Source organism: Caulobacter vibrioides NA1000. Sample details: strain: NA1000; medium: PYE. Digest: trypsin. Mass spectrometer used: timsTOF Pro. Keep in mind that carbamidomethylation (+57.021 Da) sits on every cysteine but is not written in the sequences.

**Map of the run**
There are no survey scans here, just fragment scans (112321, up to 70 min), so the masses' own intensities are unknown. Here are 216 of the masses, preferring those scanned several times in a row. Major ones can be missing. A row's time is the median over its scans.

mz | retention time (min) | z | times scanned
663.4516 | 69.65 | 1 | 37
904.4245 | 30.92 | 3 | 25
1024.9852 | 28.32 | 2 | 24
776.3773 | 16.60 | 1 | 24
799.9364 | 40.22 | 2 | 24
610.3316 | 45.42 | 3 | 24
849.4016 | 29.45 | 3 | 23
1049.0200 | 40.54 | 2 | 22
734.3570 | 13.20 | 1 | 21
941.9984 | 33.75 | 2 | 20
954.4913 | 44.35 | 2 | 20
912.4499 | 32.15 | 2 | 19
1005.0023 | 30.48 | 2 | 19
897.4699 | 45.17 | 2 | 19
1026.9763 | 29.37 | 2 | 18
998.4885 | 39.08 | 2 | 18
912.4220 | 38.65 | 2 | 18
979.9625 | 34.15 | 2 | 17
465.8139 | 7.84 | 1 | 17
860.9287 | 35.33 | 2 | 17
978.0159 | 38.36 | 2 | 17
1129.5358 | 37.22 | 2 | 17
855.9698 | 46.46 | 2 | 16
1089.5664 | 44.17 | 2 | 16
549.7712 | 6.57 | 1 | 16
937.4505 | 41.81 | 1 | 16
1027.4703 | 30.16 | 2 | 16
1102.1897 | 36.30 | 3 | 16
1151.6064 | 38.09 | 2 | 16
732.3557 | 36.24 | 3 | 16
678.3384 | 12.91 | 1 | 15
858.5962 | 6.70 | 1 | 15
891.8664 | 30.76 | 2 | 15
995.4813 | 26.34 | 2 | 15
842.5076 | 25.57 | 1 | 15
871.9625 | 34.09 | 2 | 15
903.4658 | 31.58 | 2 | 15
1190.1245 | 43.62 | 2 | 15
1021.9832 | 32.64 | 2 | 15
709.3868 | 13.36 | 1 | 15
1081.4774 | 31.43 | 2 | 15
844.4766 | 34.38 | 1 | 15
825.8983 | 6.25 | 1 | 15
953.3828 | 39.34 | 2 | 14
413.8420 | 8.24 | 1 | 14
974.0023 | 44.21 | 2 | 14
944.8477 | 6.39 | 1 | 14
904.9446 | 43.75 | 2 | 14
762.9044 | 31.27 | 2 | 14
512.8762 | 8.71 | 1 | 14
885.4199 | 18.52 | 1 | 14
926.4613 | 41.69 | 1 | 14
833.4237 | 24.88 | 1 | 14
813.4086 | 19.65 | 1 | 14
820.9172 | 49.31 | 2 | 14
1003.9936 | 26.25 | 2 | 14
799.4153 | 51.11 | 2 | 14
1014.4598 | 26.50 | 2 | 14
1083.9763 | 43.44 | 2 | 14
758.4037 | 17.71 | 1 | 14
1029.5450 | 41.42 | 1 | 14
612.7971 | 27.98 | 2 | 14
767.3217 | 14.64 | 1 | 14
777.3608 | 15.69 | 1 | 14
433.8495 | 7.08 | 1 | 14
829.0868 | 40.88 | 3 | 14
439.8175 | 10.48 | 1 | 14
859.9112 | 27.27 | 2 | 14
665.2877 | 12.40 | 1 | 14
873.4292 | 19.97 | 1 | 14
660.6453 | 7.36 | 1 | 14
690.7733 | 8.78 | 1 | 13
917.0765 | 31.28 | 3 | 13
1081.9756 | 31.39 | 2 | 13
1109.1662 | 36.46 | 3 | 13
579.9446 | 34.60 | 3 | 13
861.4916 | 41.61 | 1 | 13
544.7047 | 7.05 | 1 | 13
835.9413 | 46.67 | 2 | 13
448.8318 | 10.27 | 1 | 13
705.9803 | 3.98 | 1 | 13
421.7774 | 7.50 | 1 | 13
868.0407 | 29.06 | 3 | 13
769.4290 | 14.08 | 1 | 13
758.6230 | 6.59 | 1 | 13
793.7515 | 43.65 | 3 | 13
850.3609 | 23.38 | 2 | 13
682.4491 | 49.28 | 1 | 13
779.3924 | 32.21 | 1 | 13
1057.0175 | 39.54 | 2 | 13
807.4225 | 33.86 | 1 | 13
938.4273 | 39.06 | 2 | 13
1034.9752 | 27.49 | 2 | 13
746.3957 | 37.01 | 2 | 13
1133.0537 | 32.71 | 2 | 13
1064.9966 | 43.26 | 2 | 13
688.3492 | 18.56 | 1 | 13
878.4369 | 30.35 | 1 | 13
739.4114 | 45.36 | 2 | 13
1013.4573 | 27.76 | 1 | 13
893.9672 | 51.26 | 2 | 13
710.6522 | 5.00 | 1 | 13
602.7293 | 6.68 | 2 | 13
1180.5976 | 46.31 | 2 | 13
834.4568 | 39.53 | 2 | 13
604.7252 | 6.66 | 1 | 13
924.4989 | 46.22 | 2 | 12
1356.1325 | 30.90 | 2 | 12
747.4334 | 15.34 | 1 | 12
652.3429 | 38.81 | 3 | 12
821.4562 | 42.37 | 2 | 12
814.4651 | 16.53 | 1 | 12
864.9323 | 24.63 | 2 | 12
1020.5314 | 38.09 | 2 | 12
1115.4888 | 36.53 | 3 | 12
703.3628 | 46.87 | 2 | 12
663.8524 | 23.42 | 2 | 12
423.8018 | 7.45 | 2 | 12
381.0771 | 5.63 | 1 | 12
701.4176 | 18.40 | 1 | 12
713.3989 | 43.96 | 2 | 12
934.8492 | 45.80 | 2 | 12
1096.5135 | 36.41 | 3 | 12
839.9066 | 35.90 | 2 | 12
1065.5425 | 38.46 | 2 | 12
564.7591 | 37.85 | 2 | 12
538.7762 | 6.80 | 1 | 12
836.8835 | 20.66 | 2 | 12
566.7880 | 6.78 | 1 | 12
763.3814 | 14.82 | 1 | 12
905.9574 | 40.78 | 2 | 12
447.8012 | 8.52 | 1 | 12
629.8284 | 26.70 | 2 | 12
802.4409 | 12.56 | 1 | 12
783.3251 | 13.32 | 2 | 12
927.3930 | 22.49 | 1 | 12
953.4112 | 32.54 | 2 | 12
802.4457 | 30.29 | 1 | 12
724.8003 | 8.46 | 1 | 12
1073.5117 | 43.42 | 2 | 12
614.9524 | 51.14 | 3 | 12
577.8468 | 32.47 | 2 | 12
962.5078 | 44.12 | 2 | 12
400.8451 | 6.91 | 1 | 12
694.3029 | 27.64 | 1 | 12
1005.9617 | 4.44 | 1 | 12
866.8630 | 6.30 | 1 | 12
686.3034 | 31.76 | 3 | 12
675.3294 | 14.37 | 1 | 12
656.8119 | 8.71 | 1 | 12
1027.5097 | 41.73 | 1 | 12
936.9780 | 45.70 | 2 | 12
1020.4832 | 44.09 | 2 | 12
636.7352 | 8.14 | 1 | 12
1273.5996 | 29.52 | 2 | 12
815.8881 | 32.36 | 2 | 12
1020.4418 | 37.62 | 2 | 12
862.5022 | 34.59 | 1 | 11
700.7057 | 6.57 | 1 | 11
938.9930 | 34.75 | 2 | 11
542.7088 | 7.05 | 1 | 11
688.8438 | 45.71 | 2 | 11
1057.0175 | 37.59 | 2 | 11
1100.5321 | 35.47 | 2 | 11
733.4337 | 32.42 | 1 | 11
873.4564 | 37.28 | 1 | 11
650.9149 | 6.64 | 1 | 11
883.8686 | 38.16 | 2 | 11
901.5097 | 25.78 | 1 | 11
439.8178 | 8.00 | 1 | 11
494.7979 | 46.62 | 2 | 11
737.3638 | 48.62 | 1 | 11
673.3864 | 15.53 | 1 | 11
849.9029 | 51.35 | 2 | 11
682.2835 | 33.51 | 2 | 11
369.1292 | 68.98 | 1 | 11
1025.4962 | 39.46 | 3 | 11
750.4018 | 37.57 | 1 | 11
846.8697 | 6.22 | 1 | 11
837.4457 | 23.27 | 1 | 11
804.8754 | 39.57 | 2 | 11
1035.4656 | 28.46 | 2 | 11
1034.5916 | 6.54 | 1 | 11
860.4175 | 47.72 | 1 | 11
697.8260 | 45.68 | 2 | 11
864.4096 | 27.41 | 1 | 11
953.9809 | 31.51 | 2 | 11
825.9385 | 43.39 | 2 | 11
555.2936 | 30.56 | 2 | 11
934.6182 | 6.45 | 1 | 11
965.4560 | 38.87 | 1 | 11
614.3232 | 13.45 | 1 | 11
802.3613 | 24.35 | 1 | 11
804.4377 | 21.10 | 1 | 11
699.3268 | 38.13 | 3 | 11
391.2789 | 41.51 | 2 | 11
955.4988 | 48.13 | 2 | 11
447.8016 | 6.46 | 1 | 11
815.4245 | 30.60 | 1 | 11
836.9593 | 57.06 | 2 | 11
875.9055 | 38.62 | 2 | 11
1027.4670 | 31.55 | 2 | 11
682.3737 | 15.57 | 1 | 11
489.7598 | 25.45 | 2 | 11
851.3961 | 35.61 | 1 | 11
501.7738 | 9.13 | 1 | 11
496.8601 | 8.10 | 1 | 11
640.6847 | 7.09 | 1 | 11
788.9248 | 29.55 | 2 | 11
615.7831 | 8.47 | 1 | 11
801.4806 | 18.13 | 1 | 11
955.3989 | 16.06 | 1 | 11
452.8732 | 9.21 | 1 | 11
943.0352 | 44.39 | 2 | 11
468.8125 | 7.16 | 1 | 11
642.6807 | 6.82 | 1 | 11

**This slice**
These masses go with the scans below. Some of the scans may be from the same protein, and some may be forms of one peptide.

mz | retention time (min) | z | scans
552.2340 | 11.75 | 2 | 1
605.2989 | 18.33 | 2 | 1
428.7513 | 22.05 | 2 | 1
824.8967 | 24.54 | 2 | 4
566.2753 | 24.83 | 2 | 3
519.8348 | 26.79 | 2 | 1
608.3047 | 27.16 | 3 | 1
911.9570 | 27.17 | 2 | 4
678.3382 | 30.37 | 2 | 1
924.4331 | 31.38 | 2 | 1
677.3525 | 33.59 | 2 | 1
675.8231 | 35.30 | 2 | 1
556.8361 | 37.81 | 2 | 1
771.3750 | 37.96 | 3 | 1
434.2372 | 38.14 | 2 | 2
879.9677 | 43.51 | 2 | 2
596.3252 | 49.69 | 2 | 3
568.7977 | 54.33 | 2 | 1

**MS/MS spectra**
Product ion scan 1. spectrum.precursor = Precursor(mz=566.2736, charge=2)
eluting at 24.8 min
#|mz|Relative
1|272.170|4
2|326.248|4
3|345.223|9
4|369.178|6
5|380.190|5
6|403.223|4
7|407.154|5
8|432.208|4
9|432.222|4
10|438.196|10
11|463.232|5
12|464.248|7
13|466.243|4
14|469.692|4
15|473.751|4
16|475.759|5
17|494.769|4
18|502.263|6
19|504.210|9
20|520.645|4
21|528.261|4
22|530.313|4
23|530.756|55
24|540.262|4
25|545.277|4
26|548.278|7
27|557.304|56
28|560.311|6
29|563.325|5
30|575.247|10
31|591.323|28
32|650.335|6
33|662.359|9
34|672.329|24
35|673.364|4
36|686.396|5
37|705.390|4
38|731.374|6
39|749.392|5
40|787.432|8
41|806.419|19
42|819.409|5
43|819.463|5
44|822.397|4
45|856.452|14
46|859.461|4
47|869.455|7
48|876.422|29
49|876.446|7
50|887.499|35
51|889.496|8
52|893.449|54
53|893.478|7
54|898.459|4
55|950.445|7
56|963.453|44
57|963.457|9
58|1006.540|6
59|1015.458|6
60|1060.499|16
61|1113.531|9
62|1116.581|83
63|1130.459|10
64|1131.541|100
Labelled peaks: y3 +AVR 345.22, y5 +PD 557.30, y6 +D 672.33, y7 +F 819.41, y8 +G 876.42, y9 +S 963.45, y10 +P 1060.50, y10++ 530.76, b6 575.25, precursor 1131.54, int(SGFD) 407.15, int(PSGFD) 504.21
Candidate peptides: {"APSGFDPDAVR": "secure"}
Protein: Glucose-6-phosphate 1-dehydrogenase (zwf, A0A0H3C940)

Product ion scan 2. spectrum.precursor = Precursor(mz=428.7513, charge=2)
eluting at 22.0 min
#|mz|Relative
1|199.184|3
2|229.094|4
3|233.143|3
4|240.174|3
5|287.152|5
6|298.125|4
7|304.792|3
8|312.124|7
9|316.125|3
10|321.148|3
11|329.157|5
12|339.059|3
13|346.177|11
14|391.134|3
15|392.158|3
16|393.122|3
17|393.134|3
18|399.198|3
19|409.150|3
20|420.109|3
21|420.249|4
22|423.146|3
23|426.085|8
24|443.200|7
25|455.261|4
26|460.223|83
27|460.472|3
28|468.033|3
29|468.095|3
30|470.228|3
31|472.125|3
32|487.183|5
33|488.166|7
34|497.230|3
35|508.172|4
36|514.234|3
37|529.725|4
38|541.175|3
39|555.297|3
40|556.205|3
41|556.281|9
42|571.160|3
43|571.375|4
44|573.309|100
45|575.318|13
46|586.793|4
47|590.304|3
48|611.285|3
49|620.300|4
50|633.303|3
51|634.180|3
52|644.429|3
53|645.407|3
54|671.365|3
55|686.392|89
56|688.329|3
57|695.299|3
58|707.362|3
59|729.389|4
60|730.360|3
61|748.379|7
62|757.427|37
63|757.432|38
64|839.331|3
Labelled peaks: y3 +NGR 346.18, y4 +N 460.22, y5 +L 573.31, y6 +I 686.39, y7 +A 757.43, y3-NH3 329.16, y4-NH3 443.20, y5-NH3 556.28, precursor-NH3++ 420.25, int(NN) 229.09, int(LNNG) 399.20, int(ILNN) 455.26
Candidate peptides: {"VAILNNGR": "secure"}
Protein: Sulfate/thiosulfate import ATP-binding protein CysA (cysA, Q9A7X1)

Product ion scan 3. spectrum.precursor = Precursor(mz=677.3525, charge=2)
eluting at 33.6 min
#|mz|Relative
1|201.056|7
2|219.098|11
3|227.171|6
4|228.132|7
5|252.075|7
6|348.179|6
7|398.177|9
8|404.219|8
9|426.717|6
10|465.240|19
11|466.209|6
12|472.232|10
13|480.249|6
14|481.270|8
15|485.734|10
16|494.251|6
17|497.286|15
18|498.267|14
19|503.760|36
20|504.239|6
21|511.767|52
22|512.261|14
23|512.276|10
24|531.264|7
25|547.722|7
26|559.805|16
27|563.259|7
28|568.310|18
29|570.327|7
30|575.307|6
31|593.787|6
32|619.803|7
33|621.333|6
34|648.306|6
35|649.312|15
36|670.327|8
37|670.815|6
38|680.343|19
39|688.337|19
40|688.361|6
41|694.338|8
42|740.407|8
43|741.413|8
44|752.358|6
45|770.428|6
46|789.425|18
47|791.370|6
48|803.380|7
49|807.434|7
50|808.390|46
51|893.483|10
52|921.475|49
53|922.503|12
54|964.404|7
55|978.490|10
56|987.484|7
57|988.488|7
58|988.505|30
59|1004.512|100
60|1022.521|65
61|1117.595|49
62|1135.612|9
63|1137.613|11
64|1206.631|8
Labelled peaks: y2 +AE 219.10, b6 680.34, b7 +Q 808.39, b8 +I 921.48, b9 +T 1022.52, b9++ 511.77, b10 +I 1135.61, b10++ 568.31, b11 +A 1206.63, y8-NH3 893.48, b5-H2O 563.26, b7-NH3 791.37, b9-H2O 1004.51, b10-H2O 1117.60, b10-NH3++ 559.81
Candidate peptides: {"NTIDHVQITIAE": "secure"}
Protein: Glucose-6-phosphate 1-dehydrogenase (zwf, A0A0H3C940)

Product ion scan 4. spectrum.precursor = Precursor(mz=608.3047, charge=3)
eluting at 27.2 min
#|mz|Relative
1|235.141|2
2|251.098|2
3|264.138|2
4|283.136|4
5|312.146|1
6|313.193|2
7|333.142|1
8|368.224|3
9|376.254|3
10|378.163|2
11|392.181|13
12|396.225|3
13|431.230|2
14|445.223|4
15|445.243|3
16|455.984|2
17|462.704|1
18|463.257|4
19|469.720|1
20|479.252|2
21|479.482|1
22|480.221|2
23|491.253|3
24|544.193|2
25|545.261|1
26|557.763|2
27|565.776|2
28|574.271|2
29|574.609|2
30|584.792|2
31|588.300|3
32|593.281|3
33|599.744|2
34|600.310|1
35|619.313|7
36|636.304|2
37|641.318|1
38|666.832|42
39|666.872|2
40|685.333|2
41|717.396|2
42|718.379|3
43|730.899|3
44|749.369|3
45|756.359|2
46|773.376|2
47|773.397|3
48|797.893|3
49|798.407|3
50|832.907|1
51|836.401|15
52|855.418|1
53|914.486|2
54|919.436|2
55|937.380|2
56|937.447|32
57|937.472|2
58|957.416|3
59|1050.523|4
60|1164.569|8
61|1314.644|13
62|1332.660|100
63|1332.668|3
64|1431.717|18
Labelled peaks: y3 +TKK 376.25, y6 +EED 749.37, y7 +S 836.40, y8 +T 937.45, y9 +I 1050.52, y10 +N 1164.57, y12 +PA 1332.67, y12++ 666.83, y13 +V 1431.72, y14++ +Y 797.89, y15++ +D 855.42, b3 +LDY 392.18, b4 +V 491.25, b5 +P 588.30, b7 +AN 773.38, y8-H2O 919.44, y10-NH3++ 574.27, b6-H2O 641.32, b7-NH3 756.36, b12-H2O 1314.64, a4 463.26, int(DYV) 378.16, int(PANI) 396.23, int(YVPA) 431.23
Candidate peptides: {"LDYVPANITSEEDTKK": "secure"}
Protein: Glucose-6-phosphate 1-dehydrogenase (zwf, A0A0H3C940)

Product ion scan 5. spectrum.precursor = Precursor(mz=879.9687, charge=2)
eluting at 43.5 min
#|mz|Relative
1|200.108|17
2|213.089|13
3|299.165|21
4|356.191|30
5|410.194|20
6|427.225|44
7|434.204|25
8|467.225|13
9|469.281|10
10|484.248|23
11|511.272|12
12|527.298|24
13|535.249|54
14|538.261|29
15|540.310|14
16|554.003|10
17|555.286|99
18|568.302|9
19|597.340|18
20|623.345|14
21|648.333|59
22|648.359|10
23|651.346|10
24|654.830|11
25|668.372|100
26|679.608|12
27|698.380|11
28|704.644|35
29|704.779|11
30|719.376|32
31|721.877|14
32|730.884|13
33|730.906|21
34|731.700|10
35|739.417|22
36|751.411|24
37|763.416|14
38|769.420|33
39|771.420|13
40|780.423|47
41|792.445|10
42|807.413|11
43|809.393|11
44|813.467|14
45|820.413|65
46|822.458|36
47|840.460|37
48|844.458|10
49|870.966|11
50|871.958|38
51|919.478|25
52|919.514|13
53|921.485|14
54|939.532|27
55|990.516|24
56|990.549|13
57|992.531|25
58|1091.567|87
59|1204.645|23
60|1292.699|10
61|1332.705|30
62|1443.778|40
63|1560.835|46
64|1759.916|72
Labelled peaks: y4 434.20, y5 +T 535.25, y6 +L 648.33, y7 +A 719.38, y8 +T 820.41, y9 +V 919.48, y10 +A 990.52, y11 +T 1091.57, y12 +L 1204.65, y14 +GA 1332.71, y15++ +Q 730.88, y16++ +V 780.42, y17++ +Q 844.46, b4 427.23, b5 +G 484.25, b6 +A 555.29, b7 +L 668.37, b8 +T 769.42, b9 +A 840.46, b10 +V 939.53, y15-H2O++ 721.88, y16-H2O++ 771.42, b5-NH3 467.23, b6-NH3 538.26, b7-NH3 651.35, b8-H2O 751.41, b9-H2O 822.46, precursor-H2O++ 870.97, int(QVQ) 356.19
Candidate peptides: {"AQVQGALTAVTALTSDGR": "secure"}
Protein: Sulfate/thiosulfate import ATP-binding protein CysA (cysA, Q9A7X1)

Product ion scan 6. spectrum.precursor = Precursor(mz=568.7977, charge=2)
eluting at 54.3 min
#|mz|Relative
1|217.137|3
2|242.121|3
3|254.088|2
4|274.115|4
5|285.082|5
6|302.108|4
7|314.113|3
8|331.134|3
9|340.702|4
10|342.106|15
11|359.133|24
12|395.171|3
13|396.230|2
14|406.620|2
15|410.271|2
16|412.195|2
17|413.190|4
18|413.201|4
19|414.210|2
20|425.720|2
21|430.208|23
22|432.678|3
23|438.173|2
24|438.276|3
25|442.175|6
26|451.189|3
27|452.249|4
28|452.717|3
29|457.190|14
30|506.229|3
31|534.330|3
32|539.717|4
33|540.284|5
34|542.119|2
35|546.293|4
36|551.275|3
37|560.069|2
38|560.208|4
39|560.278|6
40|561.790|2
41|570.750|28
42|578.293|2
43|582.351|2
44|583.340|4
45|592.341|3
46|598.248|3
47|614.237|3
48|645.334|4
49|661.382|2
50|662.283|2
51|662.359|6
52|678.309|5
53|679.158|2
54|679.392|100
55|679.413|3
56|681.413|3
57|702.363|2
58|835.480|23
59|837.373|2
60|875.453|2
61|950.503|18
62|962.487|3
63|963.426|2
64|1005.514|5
Labelled peaks: y4 582.35, y5 +P 679.39, y7 +GV 835.48, y8 +D 950.50, b2 +WD 302.11, b3 +G 359.13, b8 962.49, y5-NH3 662.36, a2 274.12, a3 331.13, precursor-NH3++ 560.28
Candidate peptides: {"WDGVPFFLR": "secure"}
Protein: Glucose-6-phosphate 1-dehydrogenase (zwf, A0A0H3C940)

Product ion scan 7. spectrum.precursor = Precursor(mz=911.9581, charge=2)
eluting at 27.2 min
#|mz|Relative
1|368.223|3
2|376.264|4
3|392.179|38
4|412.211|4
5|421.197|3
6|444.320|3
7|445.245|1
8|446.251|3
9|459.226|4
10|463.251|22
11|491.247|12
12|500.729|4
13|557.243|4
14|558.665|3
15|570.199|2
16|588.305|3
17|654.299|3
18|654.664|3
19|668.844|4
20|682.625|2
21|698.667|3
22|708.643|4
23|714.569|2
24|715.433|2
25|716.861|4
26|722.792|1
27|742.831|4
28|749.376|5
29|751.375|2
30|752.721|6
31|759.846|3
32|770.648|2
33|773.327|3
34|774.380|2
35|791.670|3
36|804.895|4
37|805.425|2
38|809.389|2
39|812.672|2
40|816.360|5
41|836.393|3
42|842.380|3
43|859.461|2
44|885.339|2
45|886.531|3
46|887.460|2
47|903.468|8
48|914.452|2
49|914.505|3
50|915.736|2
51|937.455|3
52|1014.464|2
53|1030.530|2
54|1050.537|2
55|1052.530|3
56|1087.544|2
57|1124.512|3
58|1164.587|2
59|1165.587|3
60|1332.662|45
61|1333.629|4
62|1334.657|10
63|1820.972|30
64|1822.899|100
Same neutral mass as scan 4, in a different charge state and at about the same time. The peaks in common include that scan's b4, b5, y6, y7, y8, y9, y10 and y12.
Labelled peaks: y6 749.38, y7 +S 836.39, y8 +T 937.46, y9 +I 1050.54, y10 +N 1164.59, y12 +PA 1332.66, b3 +LDY 392.18, b4 +V 491.25, b5 +P 588.31, y10 M+1 1165.59
Candidate peptides: {"LDYVPANITSEEDTKK": "secure"}
Protein: Glucose-6-phosphate 1-dehydrogenase (zwf, A0A0H3C940)

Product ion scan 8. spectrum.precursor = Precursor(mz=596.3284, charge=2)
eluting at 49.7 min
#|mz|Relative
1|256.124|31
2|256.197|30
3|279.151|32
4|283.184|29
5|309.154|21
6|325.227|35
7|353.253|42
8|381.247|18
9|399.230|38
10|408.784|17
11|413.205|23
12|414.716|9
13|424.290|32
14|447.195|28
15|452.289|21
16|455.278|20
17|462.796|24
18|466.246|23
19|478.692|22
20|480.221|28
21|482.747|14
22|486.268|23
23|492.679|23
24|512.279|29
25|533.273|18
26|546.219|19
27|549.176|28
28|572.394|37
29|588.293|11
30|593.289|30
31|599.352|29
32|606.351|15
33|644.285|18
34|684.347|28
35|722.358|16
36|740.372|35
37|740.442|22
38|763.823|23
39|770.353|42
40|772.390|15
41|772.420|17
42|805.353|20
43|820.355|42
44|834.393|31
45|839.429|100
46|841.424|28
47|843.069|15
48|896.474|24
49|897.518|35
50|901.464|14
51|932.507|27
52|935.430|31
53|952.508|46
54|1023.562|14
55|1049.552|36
Labelled peaks: y4 480.22, y5 +L 593.29, y6 +F 740.37, y7 +V 839.43, y8 +L 952.51, y9 +A 1023.56, y9++ 512.28, b5 452.29, b6 +F 599.35, y6-H2O 722.36, b9-H2O 896.47, a5 424.29, int(PALV) 381.25
Candidate peptides: {"APALVFLSDMK": "secure"}
Protein: glutathione-specific gamma-glutamylcyclotransferase (CCNA_02303, A0A0H3CAC2)

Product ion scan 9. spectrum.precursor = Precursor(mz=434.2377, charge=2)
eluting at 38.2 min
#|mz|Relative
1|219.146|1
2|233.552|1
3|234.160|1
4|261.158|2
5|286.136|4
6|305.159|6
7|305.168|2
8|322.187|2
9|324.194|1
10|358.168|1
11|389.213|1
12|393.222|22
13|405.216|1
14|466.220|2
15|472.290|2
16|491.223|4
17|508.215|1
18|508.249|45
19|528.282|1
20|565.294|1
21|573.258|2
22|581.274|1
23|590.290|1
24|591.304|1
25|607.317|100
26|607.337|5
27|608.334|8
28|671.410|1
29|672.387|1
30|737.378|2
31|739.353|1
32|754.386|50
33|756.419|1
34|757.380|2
Labelled peaks: y2 +FR 322.19, y3 +A 393.22, y4 +D 508.25, y5 +V 607.32, y6 +F 754.39, b2 +LF 261.16, y2-NH3 305.16, y4-NH3 491.22, y5-NH3 590.29, b5-H2O 528.28, int(VDA) 286.14
Candidate peptides: {"LFVDAFR": "secure"}
Protein: Glucose-6-phosphate 1-dehydrogenase (zwf, A0A0H3C940)

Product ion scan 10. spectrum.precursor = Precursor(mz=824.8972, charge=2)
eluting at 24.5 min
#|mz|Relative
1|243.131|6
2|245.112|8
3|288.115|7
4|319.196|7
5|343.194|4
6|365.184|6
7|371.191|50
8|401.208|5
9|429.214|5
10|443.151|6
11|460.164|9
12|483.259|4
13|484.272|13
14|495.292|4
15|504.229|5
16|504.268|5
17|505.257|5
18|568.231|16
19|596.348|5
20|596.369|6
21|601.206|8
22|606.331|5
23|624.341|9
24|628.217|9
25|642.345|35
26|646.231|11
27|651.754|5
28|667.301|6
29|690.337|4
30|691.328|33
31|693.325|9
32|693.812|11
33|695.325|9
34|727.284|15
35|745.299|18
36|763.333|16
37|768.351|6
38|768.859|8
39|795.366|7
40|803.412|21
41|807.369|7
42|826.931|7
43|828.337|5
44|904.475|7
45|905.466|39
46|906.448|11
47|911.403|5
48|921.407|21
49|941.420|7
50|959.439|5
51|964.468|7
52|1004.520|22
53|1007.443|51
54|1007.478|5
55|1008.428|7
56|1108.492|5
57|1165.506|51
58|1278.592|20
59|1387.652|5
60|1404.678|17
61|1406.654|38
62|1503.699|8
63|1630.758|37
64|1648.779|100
Labelled peaks: y2 +PE 245.11, y5 +HDA 568.23, y6 +V 667.30, y7 +Q 795.37, y9 +PD 1007.44, y9++ 504.23, y10 +T 1108.49, y11 +G 1165.51, y12 +I 1278.59, y13 +Q 1406.65, y14++ +E 768.35, b2 +IE 243.13, b3 +Q 371.19, b4 +I 484.27, b6 +GT 642.35, b13 1404.68, y13-NH3++ 695.33, b6-H2O 624.34, b9-H2O 964.47, b13-NH3 1387.65, a3 343.19, precursor 1648.78, y14++ M+1 768.86
Candidate peptides: {"IEQIGTPDQVHDAPE": "secure"}
Protein: Sulfate/thiosulfate import ATP-binding protein CysA (cysA, Q9A7X1)

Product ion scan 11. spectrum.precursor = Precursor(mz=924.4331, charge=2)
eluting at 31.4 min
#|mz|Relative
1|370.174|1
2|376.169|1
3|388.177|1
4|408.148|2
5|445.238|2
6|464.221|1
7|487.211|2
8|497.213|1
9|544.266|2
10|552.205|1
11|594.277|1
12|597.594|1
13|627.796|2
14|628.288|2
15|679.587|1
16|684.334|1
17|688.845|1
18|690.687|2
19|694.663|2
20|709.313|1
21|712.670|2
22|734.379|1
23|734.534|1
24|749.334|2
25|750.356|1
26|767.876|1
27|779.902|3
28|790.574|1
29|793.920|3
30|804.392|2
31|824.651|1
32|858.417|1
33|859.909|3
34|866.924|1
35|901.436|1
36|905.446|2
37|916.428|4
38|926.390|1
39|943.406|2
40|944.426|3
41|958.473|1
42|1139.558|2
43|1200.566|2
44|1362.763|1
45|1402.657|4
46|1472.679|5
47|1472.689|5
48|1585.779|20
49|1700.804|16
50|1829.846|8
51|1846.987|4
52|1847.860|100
Labelled peaks: y3 +LDE 376.17, y5 +FA 594.28, y6 +D 709.31, y8 +PH 943.41, y16++ 866.92, b6 487.21, b8 +YV 749.33, b9 +R 905.45, b11 +PH 1139.56, b12++ +D 627.80, b14 +FA 1472.69, b15 +L 1585.78, b16 +D 1700.80, y16-NH3++ 858.42, precursor 1847.86, int(PHDF) 497.21
Candidate peptides: {"DGAATAYVRPHDFALDE": "secure"}
Protein: Sulfate/thiosulfate import ATP-binding protein CysA (cysA, Q9A7X1)

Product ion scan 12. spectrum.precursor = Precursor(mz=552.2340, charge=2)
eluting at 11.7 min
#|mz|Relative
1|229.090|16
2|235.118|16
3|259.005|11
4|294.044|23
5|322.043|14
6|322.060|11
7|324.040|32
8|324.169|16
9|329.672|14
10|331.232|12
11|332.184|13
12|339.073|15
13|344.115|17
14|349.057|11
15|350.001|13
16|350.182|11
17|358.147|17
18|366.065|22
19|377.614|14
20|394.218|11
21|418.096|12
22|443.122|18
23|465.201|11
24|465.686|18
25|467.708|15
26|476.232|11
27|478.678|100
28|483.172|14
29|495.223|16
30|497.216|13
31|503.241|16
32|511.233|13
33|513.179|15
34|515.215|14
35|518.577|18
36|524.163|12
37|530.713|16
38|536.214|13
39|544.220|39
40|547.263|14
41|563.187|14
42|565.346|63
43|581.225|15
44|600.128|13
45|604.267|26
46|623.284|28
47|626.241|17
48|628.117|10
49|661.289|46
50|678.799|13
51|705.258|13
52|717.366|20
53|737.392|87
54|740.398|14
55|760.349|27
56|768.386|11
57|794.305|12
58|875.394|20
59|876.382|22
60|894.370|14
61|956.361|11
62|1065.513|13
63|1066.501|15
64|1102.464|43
Labelled peaks: y5 604.27, y6 +G 661.29, y7 +V 760.35, y8 +D 875.39, y9++ +N 495.22, b2 +NN 229.09, b3 +D 344.12
Candidate peptides: {"NNDVGENGRE": "favoured"}
Protein: Glucose-6-phosphate 1-dehydrogenase (zwf, A0A0H3C940), if the peptide is right

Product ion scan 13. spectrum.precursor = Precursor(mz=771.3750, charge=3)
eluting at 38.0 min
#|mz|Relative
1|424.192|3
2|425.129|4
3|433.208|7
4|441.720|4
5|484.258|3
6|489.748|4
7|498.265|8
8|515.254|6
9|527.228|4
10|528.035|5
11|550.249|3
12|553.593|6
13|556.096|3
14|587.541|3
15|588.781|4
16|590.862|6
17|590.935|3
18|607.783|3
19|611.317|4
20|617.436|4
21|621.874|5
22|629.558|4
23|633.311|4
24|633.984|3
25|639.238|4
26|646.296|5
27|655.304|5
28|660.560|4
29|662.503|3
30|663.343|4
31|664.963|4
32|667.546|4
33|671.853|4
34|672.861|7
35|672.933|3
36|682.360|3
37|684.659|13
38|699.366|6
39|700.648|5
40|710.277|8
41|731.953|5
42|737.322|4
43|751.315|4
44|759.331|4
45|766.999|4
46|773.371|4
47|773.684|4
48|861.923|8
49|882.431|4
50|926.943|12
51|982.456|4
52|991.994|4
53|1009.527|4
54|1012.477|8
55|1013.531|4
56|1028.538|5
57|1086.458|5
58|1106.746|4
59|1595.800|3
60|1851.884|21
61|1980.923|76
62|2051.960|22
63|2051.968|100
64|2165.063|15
Labelled peaks: nothing assigned
Candidate peptides: unknown

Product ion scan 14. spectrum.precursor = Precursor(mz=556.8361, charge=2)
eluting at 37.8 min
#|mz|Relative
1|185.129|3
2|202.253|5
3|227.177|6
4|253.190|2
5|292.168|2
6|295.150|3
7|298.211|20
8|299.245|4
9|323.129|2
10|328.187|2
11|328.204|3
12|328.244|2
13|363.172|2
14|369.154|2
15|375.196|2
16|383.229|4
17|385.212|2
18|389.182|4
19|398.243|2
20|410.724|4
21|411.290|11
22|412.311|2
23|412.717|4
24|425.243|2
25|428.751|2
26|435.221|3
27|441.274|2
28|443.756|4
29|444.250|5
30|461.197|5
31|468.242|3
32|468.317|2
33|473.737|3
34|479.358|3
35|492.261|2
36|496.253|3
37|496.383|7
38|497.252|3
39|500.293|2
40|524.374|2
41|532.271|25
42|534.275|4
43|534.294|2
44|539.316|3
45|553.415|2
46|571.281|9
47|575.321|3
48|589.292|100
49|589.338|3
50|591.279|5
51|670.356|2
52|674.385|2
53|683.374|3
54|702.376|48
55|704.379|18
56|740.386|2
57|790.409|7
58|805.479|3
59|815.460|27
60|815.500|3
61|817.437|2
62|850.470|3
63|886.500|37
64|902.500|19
Labelled peaks: y5 435.22, y6 +P 532.27, y7 +G 589.29, y7++ 295.15, y8 +L 702.38, y9 +L 815.46, y10 +A 886.50, y10++ 443.76, y11++ +L 500.29, b2 +LL 227.18, b3 +A 298.21, b4 +L 411.29, b5 +L 524.37, y7-H2O 571.28, a5 496.38, int(LA) 185.13
Candidate peptides: {"LLALLGPSGSGK": "secure"}
Protein: Sulfate/thiosulfate import ATP-binding protein CysA (cysA, Q9A7X1)

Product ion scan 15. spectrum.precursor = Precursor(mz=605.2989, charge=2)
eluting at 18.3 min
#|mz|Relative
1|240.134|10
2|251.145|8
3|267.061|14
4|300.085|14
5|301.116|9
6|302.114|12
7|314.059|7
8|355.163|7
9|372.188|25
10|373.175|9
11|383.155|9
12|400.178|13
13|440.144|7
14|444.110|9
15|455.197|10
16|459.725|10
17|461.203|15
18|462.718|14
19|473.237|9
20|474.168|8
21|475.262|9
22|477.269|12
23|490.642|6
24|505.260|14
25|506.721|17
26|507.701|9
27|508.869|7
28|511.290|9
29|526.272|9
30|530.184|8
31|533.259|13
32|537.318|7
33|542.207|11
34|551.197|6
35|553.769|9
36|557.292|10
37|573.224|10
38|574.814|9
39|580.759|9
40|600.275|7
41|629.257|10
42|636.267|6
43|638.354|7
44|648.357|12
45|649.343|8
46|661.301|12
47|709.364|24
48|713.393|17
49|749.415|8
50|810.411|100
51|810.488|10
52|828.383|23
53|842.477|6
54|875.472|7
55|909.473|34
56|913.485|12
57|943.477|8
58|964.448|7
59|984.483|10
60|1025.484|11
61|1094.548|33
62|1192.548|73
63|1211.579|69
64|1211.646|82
Labelled peaks: y5 475.26, y7 +YA 709.36, y8 +T 810.41, y9 +V 909.47, b3 +GQD 301.12, b4 +V 400.18, b10 964.45, b4-NH3 383.16, a4 372.19
Candidate peptides: {"GQDVTYASAAAR": "favoured"}
Protein: Sulfate/thiosulfate import ATP-binding protein CysA (cysA, Q9A7X1), if the peptide is right

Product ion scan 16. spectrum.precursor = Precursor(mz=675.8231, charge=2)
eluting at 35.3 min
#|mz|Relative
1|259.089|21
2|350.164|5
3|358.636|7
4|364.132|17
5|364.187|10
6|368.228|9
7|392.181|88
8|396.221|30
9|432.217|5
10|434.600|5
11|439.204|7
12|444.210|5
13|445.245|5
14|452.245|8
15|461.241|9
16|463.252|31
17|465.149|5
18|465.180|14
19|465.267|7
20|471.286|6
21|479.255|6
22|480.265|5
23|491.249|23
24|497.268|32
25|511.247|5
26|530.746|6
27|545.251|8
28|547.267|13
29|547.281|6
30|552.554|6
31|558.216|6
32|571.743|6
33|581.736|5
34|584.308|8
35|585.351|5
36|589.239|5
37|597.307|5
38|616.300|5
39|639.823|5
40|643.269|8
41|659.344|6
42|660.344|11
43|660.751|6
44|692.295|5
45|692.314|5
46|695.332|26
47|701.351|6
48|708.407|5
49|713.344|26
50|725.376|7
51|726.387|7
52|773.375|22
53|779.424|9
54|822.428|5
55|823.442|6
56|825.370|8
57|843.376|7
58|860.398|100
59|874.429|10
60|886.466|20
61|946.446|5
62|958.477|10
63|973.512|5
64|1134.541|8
Compared with scan 4, the neutral mass is about 472.26 Da lighter. Shared peaks include scan 4's b3, b4 and b7. Moved by the same mass: that scan's y7 to 364.13 (y3 here), y8 to 465.18 (y4 here), y10 to 692.31 (y6 here), y12 to 860.40 (y8 here).
Labelled peaks: y3 +SEE 364.13, y4 +T 465.18, y6 +NI 692.31, y8 +PA 860.40, b3 +LDY 392.18, b4 +V 491.25, b6 +PA 659.34, b7 +N 773.38, b8 +I 886.47, y2-H2O 259.09, y8-NH3 843.38, a3 364.19, a4 463.25, int(PANI) 396.22, int(PANIT) 497.27
Candidate peptides: {"LDYVPANITSEE": "secure"}
Protein: Glucose-6-phosphate 1-dehydrogenase (zwf, A0A0H3C940)

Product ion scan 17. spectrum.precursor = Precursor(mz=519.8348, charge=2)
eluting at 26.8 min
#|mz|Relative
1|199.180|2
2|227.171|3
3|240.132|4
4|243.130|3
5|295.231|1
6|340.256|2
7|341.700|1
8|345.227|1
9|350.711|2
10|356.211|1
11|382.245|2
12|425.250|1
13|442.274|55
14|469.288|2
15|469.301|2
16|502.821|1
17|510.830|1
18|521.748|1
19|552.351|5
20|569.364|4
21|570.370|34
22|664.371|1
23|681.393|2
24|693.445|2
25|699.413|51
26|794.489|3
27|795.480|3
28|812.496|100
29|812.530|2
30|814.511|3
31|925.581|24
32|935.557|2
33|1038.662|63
Labelled peaks: y3 +LGR 345.23, y4 +P 442.27, y5 +K 570.37, y6 +E 699.41, y7 +L 812.50, y8 +I 925.58, b2 +LI 227.17, b3 +L 340.26, b4 +E 469.30, y4-NH3 425.25, y6-NH3++ 341.70, y7-H2O 794.49, a2 199.18, precursor-H2O++ 510.83, precursor 1038.66
Candidate peptides: {"LILEKPLGR": "secure"}
Protein: Glucose-6-phosphate 1-dehydrogenase (zwf, A0A0H3C940)

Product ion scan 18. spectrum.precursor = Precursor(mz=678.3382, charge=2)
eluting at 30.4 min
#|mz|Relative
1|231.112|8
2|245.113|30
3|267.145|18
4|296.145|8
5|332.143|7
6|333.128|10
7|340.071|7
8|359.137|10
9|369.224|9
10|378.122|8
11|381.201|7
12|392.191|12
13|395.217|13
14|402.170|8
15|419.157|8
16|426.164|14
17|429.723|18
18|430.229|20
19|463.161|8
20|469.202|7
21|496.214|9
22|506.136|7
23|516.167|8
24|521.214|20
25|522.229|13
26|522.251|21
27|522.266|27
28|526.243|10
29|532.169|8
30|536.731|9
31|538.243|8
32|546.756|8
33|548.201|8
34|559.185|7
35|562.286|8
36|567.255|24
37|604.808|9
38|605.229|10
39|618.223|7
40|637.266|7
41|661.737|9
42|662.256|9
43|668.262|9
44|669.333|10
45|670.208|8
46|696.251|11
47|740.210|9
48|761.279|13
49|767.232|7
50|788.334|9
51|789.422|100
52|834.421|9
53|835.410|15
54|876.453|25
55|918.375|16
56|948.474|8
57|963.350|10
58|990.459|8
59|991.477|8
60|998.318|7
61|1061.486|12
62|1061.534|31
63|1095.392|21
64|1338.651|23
Labelled peaks: y4 522.27, y7 +PAV 789.42, y7++ 395.22, y8 +S 876.45, y10 +AN 1061.53, y11++ +F 604.81, b5 567.26, b8 +PAV 834.42, y8-H2O++ 429.72, a2 267.15, precursor-H2O++ 669.33
Candidate peptides: {"FFANSPAVSPYR": "favoured"}
Protein: DNA polymerase III, delta' subunit (CCNA_01899, A0A0H3C919), if the peptide is right

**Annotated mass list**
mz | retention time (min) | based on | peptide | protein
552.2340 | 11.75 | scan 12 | NNDVGENGRE (uncertain) | zwf, if the peptide is right
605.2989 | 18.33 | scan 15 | GQDVTYASAAAR (uncertain) | cysA, if the peptide is right
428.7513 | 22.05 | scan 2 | VAILNNGR | cysA
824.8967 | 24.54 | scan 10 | IEQIGTPDQVHDAPE | cysA
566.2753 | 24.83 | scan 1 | APSGFDPDAVR | zwf
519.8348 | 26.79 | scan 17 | LILEKPLGR | zwf
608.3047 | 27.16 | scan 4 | LDYVPANITSEEDTKK | zwf
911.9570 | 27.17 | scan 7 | LDYVPANITSEEDTKK | zwf
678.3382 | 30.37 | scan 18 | FFANSPAVSPYR (uncertain) | DNA polymerase III, delta' subunit (A0A0H3C919), if the peptide is right
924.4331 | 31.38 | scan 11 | DGAATAYVRPHDFALDE | cysA
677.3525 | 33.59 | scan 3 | NTIDHVQITIAE | zwf
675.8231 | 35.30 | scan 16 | LDYVPANITSEE | zwf
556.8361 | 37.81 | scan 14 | LLALLGPSGSGK | cysA
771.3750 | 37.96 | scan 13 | unknown | -
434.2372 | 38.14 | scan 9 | LFVDAFR | zwf
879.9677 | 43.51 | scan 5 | AQVQGALTAVTALTSDGR | cysA
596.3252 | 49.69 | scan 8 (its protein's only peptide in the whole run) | APALVFLSDMK | glutathione-specific gamma-glutamylcyclotransferase (A0A0H3CAC2) (rests on one peptide)
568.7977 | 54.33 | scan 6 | WDGVPFFLR | zwf

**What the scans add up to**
- Scans 1, 3, 4, 6, 7, 9, 16 and 17: 7 peptides of Glucose-6-phosphate 1-dehydrogenase (zwf, A0A0H3C940). These scans cover residues 87-102, 143-151, 204-215, 251-261, 326-334 and 422-428 of its 487 residues. Scan 12 may belong here too.
- Scans 2, 5, 10, 11 and 14: 5 peptides of Sulfate/thiosulfate import ATP-binding protein CysA (cysA, Q9A7X1). These scans cover residues 30-41, 207-229, 266-282 and 292-309 of its 339 residues. Scan 15 may belong here too.